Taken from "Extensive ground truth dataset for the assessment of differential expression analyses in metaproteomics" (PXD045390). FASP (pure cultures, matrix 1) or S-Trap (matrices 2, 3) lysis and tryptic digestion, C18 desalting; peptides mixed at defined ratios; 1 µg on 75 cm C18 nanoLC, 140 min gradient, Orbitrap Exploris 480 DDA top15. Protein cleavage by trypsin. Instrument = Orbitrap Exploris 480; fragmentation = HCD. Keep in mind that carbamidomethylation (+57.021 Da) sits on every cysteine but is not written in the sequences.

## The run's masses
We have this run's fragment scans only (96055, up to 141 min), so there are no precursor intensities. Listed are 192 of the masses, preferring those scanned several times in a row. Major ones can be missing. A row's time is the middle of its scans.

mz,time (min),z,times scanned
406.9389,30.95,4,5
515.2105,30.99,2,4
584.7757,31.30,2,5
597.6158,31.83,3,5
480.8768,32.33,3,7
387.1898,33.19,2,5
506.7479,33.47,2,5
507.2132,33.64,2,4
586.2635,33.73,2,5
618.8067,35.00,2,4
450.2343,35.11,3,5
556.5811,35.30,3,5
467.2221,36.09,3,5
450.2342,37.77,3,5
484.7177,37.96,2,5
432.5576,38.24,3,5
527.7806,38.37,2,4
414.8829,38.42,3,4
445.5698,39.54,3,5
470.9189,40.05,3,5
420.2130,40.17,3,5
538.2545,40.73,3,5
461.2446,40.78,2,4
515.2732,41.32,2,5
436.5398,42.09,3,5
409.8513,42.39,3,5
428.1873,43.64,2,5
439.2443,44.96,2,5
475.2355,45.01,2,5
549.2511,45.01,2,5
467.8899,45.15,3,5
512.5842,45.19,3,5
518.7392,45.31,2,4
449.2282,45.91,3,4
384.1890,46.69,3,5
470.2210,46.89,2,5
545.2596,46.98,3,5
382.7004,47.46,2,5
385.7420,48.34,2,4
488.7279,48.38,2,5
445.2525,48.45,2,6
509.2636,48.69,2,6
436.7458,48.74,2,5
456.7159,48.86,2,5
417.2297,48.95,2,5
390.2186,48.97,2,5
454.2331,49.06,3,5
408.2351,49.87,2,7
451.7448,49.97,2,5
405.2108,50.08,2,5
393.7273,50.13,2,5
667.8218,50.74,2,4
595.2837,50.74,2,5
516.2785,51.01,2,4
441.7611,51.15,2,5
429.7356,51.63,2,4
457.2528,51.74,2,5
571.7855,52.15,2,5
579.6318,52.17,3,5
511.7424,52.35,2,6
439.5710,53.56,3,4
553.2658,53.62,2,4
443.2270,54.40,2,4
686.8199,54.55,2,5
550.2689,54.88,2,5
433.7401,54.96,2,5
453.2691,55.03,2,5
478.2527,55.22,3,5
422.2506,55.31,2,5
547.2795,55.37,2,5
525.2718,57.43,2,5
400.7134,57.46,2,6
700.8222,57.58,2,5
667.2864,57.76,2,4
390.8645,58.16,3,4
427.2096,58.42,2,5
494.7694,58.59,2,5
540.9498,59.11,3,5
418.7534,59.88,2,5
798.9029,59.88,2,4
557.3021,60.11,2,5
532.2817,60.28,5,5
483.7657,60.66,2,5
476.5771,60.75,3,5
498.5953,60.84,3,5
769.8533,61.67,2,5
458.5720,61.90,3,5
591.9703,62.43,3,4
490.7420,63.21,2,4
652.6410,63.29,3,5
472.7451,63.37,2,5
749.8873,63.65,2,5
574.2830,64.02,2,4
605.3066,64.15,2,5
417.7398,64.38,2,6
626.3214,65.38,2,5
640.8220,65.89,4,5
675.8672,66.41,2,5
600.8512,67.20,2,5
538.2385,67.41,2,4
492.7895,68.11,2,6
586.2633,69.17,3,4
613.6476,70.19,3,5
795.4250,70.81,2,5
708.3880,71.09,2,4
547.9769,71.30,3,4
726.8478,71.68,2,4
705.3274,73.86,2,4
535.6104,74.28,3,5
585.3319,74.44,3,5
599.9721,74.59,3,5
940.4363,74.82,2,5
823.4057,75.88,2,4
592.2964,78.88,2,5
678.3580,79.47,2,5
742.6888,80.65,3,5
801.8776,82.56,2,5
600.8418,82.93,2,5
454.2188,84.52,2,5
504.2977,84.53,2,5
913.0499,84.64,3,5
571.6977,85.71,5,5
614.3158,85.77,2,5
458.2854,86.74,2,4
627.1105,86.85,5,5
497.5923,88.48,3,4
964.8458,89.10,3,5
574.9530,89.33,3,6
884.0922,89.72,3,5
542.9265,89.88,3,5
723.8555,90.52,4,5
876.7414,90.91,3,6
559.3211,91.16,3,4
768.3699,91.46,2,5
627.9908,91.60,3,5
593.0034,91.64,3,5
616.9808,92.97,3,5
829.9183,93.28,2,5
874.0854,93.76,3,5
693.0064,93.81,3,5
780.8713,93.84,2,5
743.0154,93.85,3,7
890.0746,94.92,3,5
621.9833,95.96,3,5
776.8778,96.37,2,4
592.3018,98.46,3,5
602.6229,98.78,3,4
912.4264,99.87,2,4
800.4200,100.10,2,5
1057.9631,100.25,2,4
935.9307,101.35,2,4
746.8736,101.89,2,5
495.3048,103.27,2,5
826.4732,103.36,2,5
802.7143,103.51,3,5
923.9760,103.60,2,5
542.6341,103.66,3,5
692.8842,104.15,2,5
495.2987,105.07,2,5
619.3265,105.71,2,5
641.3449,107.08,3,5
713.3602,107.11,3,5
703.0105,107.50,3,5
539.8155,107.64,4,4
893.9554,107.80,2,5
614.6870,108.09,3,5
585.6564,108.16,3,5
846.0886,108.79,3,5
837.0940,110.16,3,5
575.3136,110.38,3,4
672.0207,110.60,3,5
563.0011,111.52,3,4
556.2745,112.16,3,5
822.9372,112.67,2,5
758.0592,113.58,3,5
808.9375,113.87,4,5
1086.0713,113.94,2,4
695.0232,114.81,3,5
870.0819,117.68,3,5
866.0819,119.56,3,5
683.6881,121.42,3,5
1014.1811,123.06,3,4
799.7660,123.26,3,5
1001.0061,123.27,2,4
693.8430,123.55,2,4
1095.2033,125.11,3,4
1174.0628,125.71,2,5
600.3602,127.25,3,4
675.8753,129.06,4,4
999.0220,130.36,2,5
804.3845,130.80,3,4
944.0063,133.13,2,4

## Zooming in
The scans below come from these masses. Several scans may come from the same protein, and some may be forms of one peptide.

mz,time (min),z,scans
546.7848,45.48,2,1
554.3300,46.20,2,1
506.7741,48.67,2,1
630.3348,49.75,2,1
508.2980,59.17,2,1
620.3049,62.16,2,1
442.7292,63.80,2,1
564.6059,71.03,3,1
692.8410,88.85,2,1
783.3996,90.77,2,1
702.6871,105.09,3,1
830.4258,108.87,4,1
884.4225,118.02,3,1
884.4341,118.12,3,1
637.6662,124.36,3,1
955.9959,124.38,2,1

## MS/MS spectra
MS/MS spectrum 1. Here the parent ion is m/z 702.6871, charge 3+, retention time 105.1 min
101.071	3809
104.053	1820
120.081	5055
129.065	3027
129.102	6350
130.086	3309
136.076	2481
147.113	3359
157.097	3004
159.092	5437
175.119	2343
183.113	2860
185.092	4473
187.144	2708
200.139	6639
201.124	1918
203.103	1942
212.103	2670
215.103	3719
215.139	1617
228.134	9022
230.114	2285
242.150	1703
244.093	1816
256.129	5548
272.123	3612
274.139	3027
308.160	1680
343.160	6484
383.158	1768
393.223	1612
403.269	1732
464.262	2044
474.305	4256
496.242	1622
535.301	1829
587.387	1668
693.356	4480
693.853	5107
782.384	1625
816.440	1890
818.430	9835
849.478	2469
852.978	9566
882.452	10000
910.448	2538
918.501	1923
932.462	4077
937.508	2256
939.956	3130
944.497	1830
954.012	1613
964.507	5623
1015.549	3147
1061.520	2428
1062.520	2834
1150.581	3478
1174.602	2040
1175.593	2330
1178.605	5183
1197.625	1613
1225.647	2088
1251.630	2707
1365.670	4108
Peptide: AGVDPSTINTWDDFIAAGKK - 99%
Protein: Periplasmic solute-binding protein component of ABC transporter (pRL90286, Q1M8F6, Rhizobium johnstonii)
What each peak is: 147.113 y1; 403.269 y4; 474.305 y5; 587.387 y6; 849.478 y8; 964.507 y9; 1150.581 y10; 1251.630 y11; 1365.670 y12; 882.452 y16++; 939.956 y17++; 129.065 b2; 228.134 b3; 343.160 b4; 129.102 y1-H2O; 130.086 y1-NH3; 101.071 a2; 200.139 a3; 272.123 int(GVD); 120.081 F immonium; 159.092 W immonium

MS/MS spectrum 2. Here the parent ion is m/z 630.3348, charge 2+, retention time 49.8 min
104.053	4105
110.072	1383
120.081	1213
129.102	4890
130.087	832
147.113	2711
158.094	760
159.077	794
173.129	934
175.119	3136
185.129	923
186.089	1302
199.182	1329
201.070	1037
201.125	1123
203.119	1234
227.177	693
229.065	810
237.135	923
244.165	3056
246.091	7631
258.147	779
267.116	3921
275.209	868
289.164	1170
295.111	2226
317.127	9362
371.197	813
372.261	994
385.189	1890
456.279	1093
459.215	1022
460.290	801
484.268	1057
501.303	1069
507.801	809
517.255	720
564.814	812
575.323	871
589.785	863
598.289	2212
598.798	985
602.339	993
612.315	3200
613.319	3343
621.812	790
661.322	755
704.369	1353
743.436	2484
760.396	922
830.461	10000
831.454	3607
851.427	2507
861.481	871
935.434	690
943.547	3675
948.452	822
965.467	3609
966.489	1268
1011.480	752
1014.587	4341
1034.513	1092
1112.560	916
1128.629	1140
Peptide: MNALSIEEKPK - 99%
Protein: Glucose-1-phosphate thymidylyltransferase (rmlA, Q1MIU2, Rhizobium johnstonii)
What each peak is: 147.113 y1; 244.165 y2; 372.261 y3; 501.303 y4; 743.436 y6; 830.461 y7; 943.547 y8; 1014.587 y9; 507.801 y9++; 1128.629 y10; 564.814 y10++; 246.091 b2; 317.127 b3; 129.102 y1-H2O; 130.087 y1-NH3; 613.319 y5-NH3; 229.065 b2-NH3; 612.315 b6-H2O; 158.094 int(NA-CO); 173.129 int(LS-CO); 185.129 int(AL); 186.089 int(NA); 201.125 int(LS); 258.147 int(EK); 104.053 M immonium

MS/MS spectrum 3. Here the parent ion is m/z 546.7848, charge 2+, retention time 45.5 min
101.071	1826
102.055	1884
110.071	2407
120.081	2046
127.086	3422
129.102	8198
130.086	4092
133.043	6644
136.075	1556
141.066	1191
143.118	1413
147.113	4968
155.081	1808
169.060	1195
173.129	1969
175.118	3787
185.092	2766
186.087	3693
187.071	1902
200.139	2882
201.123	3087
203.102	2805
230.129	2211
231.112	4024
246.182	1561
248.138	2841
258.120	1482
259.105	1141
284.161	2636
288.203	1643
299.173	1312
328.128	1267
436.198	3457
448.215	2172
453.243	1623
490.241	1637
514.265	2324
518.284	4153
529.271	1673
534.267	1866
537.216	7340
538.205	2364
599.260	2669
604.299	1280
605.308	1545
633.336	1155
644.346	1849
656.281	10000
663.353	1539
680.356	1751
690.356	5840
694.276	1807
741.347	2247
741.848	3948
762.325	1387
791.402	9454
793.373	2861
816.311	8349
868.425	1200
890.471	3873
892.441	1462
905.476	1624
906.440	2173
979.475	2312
Peptide: LSTTGSNERK - 95%
Protein: DNA helicase (BatF92_32360, A0A679HA41, Bacteroides thetaiotaomicron)
What each peak is: 147.113 y1; 633.336 y5; 690.356 y6; 791.402 y7; 892.441 y8; 979.475 y9; 490.241 y9++; 201.123 b2; 129.102 y1-H2O; 130.086 y1-NH3; 284.161 b3-H2O; 529.271 b6-H2O; 173.129 a2; 259.105 int(GSN); 102.055 E immonium
Likely also present: QFCGYCTR, charge 2, m/z 546.23; its peaks: 175.118 y1; 436.198 y3; 599.260 y4; 656.281 y5; 816.311 y6

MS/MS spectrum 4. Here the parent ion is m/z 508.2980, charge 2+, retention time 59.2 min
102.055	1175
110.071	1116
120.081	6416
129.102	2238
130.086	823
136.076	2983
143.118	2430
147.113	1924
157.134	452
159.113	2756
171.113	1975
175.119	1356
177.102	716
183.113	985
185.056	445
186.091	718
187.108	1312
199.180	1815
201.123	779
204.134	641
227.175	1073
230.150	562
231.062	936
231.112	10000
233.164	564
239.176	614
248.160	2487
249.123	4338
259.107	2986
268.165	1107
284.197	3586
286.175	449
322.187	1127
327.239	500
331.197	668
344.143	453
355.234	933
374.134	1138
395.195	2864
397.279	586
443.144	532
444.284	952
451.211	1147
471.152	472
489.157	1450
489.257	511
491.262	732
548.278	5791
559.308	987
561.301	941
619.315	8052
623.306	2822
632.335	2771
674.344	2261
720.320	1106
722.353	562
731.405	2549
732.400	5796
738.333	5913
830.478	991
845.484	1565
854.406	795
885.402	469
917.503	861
Peptide: GIILAGGTGTR - 95%
Protein: Glucose-1-phosphate thymidylyltransferase (rmlA, Q1MIU2, Rhizobium johnstonii)
What each peak is: 175.119 y1; 491.262 y5; 548.278 y6; 619.315 y7; 732.400 y8; 845.484 y9; 171.113 b2; 284.197 b3; 397.279 b4; 143.118 a2; 355.234 int(ILAG)
Likely also present: VSVVATGIDR, charge 2, m/z 508.79; its peaks: 187.108 b2; 286.175 b3; 561.301 y5; 632.335 y6; 731.405 y7; 830.478 y8; 917.503 y9

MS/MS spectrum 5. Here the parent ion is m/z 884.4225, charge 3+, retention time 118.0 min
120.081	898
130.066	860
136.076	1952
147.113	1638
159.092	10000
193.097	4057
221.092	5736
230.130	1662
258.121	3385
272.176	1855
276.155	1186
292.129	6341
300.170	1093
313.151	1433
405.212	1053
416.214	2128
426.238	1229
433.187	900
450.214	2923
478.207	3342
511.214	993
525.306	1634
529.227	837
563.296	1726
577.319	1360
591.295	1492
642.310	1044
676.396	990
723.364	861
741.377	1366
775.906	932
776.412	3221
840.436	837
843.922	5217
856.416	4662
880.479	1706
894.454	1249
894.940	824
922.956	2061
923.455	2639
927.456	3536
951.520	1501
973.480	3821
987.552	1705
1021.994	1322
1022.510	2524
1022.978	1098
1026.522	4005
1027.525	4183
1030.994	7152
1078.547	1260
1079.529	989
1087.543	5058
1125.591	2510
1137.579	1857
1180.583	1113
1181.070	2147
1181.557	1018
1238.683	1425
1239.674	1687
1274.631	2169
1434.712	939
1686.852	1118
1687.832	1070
Peptide: GYAWLDTGTPDSLHDAAGFVSTLEK - 99%
Protein: Glucose-1-phosphate thymidylyltransferase (rmlA, Q1MIU2, Rhizobium johnstonii)
What each peak is: 147.113 y1; 276.155 y2; 577.319 y5; 676.396 y6; 880.479 y8; 951.520 y9; 1137.579 y11; 1274.631 y12; 1686.852 y16; 843.922 y16++; 894.454 y17++; 922.956 y18++; 973.480 y19++; 1030.994 y20++; 1087.543 y21++; 1180.583 y22++; 221.092 b2; 292.129 b3; 478.207 b4; 591.295 b5; 130.066 y2-NH3++; 1021.994 y20-H2O++; 193.097 a2; 450.214 a4; 563.296 a5; 272.176 int(WL-CO); 300.170 int(WL); 120.081 F immonium; 136.076 Y immonium; 159.092 W immonium; 923.455 y18++ M+1

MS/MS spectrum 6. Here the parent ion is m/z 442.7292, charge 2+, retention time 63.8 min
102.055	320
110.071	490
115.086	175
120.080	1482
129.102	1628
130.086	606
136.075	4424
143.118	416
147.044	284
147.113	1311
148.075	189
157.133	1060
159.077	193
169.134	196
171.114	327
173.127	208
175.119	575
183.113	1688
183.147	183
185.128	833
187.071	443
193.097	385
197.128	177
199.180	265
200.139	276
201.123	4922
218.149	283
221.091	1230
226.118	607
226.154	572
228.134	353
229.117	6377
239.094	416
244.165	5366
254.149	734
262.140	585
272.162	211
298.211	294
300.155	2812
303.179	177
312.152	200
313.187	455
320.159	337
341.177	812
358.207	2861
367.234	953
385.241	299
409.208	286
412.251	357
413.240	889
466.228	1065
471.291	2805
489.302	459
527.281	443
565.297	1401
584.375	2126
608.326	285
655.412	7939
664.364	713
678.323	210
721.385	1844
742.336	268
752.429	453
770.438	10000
Peptide: YGVVGFDK - 99%
Protein: Glucose-1-phosphate thymidylyltransferase (rmlA, Q1MIU2, Rhizobium johnstonii)
What each peak is: 147.113 y1; 262.140 y2; 409.208 y3; 466.228 y4; 565.297 y5; 664.364 y6; 721.385 y7; 221.091 b2; 320.159 b3; 129.102 y1-H2O; 130.086 y1-NH3; 193.097 a2; 120.080 F immonium; 136.075 Y immonium
Likely also present: IDALLNPK, charge 2, m/z 442.27; its peaks: 229.117 b2; 244.165 y2; 300.155 b3; 358.207 y3; 413.240 b4; 471.291 y4; 584.375 y5; 655.412 y6; 770.438 y7

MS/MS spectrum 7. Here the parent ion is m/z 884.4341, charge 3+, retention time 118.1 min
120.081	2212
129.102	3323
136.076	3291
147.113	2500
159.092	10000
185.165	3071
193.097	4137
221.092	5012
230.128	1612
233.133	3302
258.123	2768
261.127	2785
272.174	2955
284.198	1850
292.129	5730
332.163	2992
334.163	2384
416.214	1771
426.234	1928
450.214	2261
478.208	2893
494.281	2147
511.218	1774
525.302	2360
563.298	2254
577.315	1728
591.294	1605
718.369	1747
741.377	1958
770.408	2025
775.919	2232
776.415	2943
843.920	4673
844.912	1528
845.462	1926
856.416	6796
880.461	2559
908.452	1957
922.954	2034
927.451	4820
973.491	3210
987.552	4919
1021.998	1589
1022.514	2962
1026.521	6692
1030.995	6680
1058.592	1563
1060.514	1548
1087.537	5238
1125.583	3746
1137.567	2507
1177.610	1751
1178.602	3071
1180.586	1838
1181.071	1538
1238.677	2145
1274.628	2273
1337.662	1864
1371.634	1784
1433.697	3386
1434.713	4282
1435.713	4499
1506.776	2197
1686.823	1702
The same precursor as scan 5 and at about the same time. Shared peaks include scan 5's y12, y16, y16++, y18++, y19++, y20++, y21++ and y22++.
Peptide: GYAWLDTGTPDSLHDAAGFVSTLEK - 90%
Protein: Glucose-1-phosphate thymidylyltransferase (rmlA, Q1MIU2, Rhizobium johnstonii)
What each peak is: 147.113 y1; 577.315 y5; 880.461 y8; 1137.567 y11; 1274.628 y12; 1686.823 y16; 843.920 y16++; 922.954 y18++; 973.491 y19++; 1030.995 y20++; 1087.537 y21++; 1180.586 y22++; 221.092 b2; 292.129 b3; 478.208 b4; 591.294 b5; 129.102 y1-H2O; 1021.998 y20-H2O++; 193.097 a2; 450.214 a4; 563.298 a5; 120.081 F immonium; 136.076 Y immonium; 159.092 W immonium

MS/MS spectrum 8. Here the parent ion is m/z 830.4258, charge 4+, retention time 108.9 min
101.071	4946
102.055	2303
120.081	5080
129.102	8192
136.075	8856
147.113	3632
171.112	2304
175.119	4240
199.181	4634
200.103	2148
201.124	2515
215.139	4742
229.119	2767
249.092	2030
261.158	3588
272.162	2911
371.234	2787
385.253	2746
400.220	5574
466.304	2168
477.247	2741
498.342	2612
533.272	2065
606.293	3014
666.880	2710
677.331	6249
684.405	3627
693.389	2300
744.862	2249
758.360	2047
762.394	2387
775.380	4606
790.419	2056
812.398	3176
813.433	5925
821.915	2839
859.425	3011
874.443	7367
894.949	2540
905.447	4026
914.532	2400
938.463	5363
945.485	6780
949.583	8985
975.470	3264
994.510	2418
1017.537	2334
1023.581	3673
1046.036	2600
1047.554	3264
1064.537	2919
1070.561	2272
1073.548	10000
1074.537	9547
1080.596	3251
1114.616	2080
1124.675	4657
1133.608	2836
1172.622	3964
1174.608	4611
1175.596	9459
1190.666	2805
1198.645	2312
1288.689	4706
Peptide: unknown

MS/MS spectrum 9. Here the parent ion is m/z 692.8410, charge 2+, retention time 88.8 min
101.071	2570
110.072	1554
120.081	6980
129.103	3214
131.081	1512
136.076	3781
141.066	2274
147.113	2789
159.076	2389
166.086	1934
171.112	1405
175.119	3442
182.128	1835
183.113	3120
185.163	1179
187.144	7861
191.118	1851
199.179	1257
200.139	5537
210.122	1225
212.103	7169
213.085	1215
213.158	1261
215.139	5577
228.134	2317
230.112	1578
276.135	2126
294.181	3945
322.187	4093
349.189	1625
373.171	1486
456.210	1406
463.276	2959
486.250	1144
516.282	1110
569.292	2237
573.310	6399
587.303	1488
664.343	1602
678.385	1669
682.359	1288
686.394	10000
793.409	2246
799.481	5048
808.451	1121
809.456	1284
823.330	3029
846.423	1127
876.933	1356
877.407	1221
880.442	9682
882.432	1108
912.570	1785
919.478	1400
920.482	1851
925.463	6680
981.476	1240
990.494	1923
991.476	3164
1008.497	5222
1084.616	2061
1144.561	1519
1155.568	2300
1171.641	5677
Peptide: GTAFQSDAEAIFK - 99%
Protein: Periplasmic solute-binding protein component of ABC transporter (pRL90286, Q1M8F6, Rhizobium johnstonii)
What each peak is: 147.113 y1; 294.181 y2; 678.385 y6; 793.409 y7; 880.442 y8; 1008.497 y9; 1155.568 y10; 159.076 b2; 230.112 b3; 129.103 y1-H2O; 990.494 y9-H2O; 991.476 y9-NH3; 141.066 b2-H2O; 212.103 b3-H2O; 131.081 a2; 101.071 Q immonium; 120.081 F immonium
Likely also present: TLSGDLIIGGANVR, charge 2, m/z 693.39; its peaks: 175.119 y1; 215.139 b2; 573.310 y6; 587.303 b6; 686.394 y7; 799.481 y8; 1084.616 y11; 1171.641 y12

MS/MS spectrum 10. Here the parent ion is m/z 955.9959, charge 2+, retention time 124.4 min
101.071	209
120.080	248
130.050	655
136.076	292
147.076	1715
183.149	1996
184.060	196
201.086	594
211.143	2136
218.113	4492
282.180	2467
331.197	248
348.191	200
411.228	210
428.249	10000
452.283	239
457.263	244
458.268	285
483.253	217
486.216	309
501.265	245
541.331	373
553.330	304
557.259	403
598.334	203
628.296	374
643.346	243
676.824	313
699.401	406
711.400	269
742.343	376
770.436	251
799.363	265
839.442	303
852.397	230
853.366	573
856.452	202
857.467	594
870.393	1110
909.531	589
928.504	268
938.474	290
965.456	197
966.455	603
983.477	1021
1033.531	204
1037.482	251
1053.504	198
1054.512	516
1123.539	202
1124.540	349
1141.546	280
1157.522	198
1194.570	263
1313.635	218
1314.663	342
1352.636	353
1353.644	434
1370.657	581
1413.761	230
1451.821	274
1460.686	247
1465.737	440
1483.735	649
Peptide: AALDDAANQIASATGLPIAQ - 99%
Protein: Periplasmic solute-binding protein component of ABC transporter (pRL90286, Q1M8F6, Rhizobium johnstonii)
What each peak is: 147.076 y1; 218.113 y2; 331.197 y3; 428.249 y4; 541.331 y5; 699.401 y7; 770.436 y8; 857.467 y9; 928.504 y10; 486.216 b5; 557.259 b6; 628.296 b7; 742.343 b8; 870.393 b9; 983.477 b10; 1054.512 b11; 1141.546 b12; 1313.635 b14; 1370.657 b15; 1483.735 b16; 130.050 y1-NH3; 201.086 y2-NH3; 411.228 y4-NH3; 853.366 b9-NH3; 965.456 b10-H2O; 966.455 b10-NH3; 1037.482 b11-NH3; 1123.539 b12-H2O; 1194.570 b13-H2O; 1352.636 b15-H2O; 1353.644 b15-NH3; 1465.737 b16-H2O; 183.149 int(LP-CO); 211.143 int(LP); 282.180 int(PIA); 101.071 Q immonium

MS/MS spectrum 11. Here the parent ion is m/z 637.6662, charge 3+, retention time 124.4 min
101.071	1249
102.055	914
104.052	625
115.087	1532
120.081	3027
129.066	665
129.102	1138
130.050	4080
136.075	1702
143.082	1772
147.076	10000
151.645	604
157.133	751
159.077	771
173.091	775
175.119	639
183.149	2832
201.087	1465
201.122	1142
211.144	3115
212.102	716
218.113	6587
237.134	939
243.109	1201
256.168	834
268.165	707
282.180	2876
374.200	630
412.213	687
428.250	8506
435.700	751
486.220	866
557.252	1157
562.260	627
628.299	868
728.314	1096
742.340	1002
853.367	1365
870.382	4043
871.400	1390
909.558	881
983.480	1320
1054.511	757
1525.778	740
The same neutral mass as scan 10, at another charge and at about the same time. Shared peaks include scan 10's b7, b8, b9, b10, b11, y1, y2 and y4.
Peptide: AALDDAANQIASATGLPIAQ - 99%
Protein: Periplasmic solute-binding protein component of ABC transporter (pRL90286, Q1M8F6, Rhizobium johnstonii)
What each peak is: 147.076 y1; 218.113 y2; 428.250 y4; 143.082 b2; 256.168 b3; 486.220 b5; 557.252 b6; 628.299 b7; 742.340 b8; 870.382 b9; 983.480 b10; 1054.511 b11; 129.066 y1-H2O; 130.050 y1-NH3; 201.087 y2-NH3; 853.367 b9-NH3; 115.087 a2; 159.077 int(AS); 173.091 int(AT); 183.149 int(LP-CO); 211.144 int(LP); 243.109 int(NQ); 268.165 int(GLP); 282.180 int(PIA); 101.071 Q immonium

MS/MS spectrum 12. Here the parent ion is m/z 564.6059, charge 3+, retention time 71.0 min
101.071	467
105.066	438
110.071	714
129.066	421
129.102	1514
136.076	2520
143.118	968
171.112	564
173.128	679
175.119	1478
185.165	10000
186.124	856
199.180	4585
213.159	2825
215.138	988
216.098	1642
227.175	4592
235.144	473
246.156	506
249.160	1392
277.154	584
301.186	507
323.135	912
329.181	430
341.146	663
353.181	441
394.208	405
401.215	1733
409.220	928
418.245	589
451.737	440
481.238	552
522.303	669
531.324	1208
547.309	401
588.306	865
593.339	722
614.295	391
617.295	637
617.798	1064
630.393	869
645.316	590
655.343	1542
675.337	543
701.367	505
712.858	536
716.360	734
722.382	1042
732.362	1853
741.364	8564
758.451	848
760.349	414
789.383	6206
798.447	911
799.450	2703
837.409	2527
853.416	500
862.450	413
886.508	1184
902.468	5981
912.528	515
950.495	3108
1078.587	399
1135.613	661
Peptide: EGATVFAYHVTDPER - 90%
Protein: Glucose-1-phosphate thymidylyltransferase (rmlA, Q1MIU2, Rhizobium johnstonii)
What each peak is: 175.119 y1; 401.215 y3; 617.295 y5; 716.360 y6; 853.416 y7; 617.798 y10++; 341.146 b4-H2O; 110.071 H immonium; 136.076 Y immonium
Likely also present: LVGDSSGKLDEALYAR, charge 3, m/z 565.30; its peaks: 213.159 b2; 246.156 y2; 409.220 y3; 522.303 y4; 593.339 y5; 722.382 y6; 837.409 y7; 950.495 y8; 1078.587 y9; 1135.613 y10

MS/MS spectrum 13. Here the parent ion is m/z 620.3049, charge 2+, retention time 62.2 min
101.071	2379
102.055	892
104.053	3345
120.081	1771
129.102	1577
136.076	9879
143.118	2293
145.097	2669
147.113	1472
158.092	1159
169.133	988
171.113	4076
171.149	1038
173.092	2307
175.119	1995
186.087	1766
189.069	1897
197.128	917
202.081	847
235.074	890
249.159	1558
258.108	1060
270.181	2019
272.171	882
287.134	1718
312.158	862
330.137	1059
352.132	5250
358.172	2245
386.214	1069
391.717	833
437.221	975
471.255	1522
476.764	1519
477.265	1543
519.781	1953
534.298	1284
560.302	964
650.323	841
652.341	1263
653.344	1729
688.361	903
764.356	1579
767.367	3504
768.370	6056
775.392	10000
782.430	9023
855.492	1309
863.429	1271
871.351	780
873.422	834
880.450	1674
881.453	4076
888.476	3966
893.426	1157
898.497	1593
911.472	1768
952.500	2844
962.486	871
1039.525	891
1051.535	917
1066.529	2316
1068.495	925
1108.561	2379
Peptide: MGYISQNDLAK - 99%
Protein: Glucose-1-phosphate thymidylyltransferase (rmlA, Q1MIU2, Rhizobium johnstonii)
What each peak is: 147.113 y1; 560.302 y5; 688.361 y6; 775.392 y7; 888.476 y8; 1051.535 y9; 1108.561 y10; 189.069 b2; 352.132 b3; 129.102 y1-H2O; 330.137 int(SQN); 101.071 Q immonium; 104.053 M immonium; 136.076 Y immonium

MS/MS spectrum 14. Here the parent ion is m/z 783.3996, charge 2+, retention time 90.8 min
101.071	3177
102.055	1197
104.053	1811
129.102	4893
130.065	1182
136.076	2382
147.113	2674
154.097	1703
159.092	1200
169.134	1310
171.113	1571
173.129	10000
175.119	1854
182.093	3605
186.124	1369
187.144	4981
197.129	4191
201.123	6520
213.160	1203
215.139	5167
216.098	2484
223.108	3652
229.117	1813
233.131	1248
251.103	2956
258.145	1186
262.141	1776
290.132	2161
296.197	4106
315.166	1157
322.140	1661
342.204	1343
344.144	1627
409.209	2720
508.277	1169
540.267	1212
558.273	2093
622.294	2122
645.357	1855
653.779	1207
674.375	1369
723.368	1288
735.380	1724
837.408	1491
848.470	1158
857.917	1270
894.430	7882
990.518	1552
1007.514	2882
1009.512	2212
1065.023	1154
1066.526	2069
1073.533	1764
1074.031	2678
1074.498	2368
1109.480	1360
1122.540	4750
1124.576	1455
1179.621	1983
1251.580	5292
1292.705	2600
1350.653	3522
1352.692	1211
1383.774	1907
Peptide: ITVEDLGNSQVFDK selected as M+1 - 99%
Protein: Periplasmic solute-binding protein component of ABC transporter (pRL90286, Q1M8F6, Rhizobium johnstonii)
What each peak is: 147.113 y1; 262.141 y2; 409.209 y3; 508.277 y4; 723.368 y6; 837.408 y7; 894.430 y8; 1007.514 y9; 1122.540 y10; 1251.580 y11; 1350.653 y12; 215.139 b2; 558.273 b5; 129.102 y1-H2O; 197.129 b2-H2O; 296.197 b3-H2O; 540.267 b5-H2O; 187.144 a2; 315.166 int(SQV); 344.144 int(VED); 101.071 Q immonium; 102.055 E immonium

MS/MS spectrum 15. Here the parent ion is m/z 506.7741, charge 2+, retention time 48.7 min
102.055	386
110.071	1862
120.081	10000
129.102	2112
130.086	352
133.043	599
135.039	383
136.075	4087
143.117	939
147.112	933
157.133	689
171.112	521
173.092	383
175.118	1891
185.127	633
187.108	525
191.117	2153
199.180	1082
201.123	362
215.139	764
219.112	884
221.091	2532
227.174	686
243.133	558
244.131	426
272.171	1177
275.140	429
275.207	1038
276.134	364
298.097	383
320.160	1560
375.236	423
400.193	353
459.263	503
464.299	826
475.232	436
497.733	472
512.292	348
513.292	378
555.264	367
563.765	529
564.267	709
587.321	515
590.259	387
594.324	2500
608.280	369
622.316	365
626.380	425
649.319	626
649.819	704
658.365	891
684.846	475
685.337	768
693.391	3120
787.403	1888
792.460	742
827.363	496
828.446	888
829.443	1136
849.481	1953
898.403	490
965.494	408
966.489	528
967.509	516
Compared with scan 6, this peptide measures about 128.09 Da heavier. Recurring here: scan 6's b2, b3 and y1. Moved by the same mass: that scan's y4 to 594.324 (y5 here), y5 to 693.391 (y6 here), y6 to 792.460 (y7 here), y7 to 849.481 (y8 here).
Peptide: YGVVGFDKK - 99%
Protein: Glucose-1-phosphate thymidylyltransferase (rmlA, Q1MIU2, Rhizobium johnstonii)
What each peak is: 147.112 y1; 275.207 y2; 594.324 y5; 693.391 y6; 792.460 y7; 849.481 y8; 221.091 b2; 320.160 b3; 129.102 y1-H2O; 130.086 y1-NH3; 244.131 int(DK); 120.081 F immonium; 136.075 Y immonium

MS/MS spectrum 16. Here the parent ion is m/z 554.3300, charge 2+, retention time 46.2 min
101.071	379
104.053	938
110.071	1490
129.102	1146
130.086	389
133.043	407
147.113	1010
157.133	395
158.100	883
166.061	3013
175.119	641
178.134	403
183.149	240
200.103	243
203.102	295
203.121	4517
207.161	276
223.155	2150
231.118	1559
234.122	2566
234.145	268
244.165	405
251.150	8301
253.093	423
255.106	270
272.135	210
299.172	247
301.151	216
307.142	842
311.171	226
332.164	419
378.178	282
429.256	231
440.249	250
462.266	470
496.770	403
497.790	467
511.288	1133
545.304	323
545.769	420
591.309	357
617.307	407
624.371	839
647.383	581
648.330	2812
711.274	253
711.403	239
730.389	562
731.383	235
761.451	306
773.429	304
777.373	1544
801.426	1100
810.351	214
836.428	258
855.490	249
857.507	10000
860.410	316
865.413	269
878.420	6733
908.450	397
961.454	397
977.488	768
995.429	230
Peptide: LHPITQAISK - 70%
Protein: Glucose-1-phosphate thymidylyltransferase (rmlA, Q1MIU2, Rhizobium johnstonii), if the peptide is right
What each peak is: 147.113 y1; 234.145 y2; 857.507 y8; 429.256 y8++; 497.790 y9++; 251.150 b2; 129.102 y1-H2O; 130.086 y1-NH3; 223.155 a2; 301.151 int(TQA); 440.249 int(PITQ); 511.288 int(PITQA); 624.371 int(PITQAI); 101.071 Q immonium; 110.071 H immonium
Likely also present: MVTEGESSLR, charge 2, m/z 554.77; its peaks: 175.119 y1; 332.164 b3; 462.266 y4; 591.309 y5; 648.330 y6; 777.373 y7; 878.420 y8; 977.488 y9

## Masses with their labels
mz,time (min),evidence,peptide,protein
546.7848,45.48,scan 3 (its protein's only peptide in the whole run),LSTTGSNERK,DNA helicase (A0A679HA41) (rests on one peptide)
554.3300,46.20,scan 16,LHPITQAISK (uncertain),"rmlA, if the peptide is right"
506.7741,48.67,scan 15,YGVVGFDKK,rmlA
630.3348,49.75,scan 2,MNALSIEEKPK,rmlA
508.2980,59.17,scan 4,GIILAGGTGTR,rmlA
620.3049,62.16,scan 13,MGYISQNDLAK,rmlA
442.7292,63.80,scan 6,YGVVGFDK,rmlA
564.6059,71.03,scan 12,EGATVFAYHVTDPER,rmlA
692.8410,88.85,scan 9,GTAFQSDAEAIFK,Periplasmic solute-binding protein component of ABC transporter (Q1M8F6)
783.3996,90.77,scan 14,ITVEDLGNSQVFDK selected as M+1,Periplasmic solute-binding protein component of ABC transporter (Q1M8F6)
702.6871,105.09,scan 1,AGVDPSTINTWDDFIAAGKK,Periplasmic solute-binding protein component of ABC transporter (Q1M8F6)
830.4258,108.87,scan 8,unknown,-
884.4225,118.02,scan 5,GYAWLDTGTPDSLHDAAGFVSTLEK,rmlA
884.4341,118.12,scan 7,GYAWLDTGTPDSLHDAAGFVSTLEK,rmlA
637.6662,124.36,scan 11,AALDDAANQIASATGLPIAQ,Periplasmic solute-binding protein component of ABC transporter (Q1M8F6)
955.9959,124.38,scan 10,AALDDAANQIASATGLPIAQ,Periplasmic solute-binding protein component of ABC transporter (Q1M8F6)

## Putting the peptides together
- Scans 1, 9, 10, 11 and 14: 4 peptides of Periplasmic solute-binding protein component of ABC transporter (pRL90286, Q1M8F6, Rhizobium johnstonii). These scans cover residues 55-68, 154-173, 377-389 and 405-424 of its 424 residues.
- Scans 2, 4, 5, 6, 7, 12, 13 and 15: 7 peptides of Glucose-1-phosphate thymidylyltransferase (rmlA, Q1MIU2, Rhizobium johnstonii). These scans cover residues 5-15, 130-164, 220-244 and 260-270 of its 291 residues. Scan 16 may belong here too.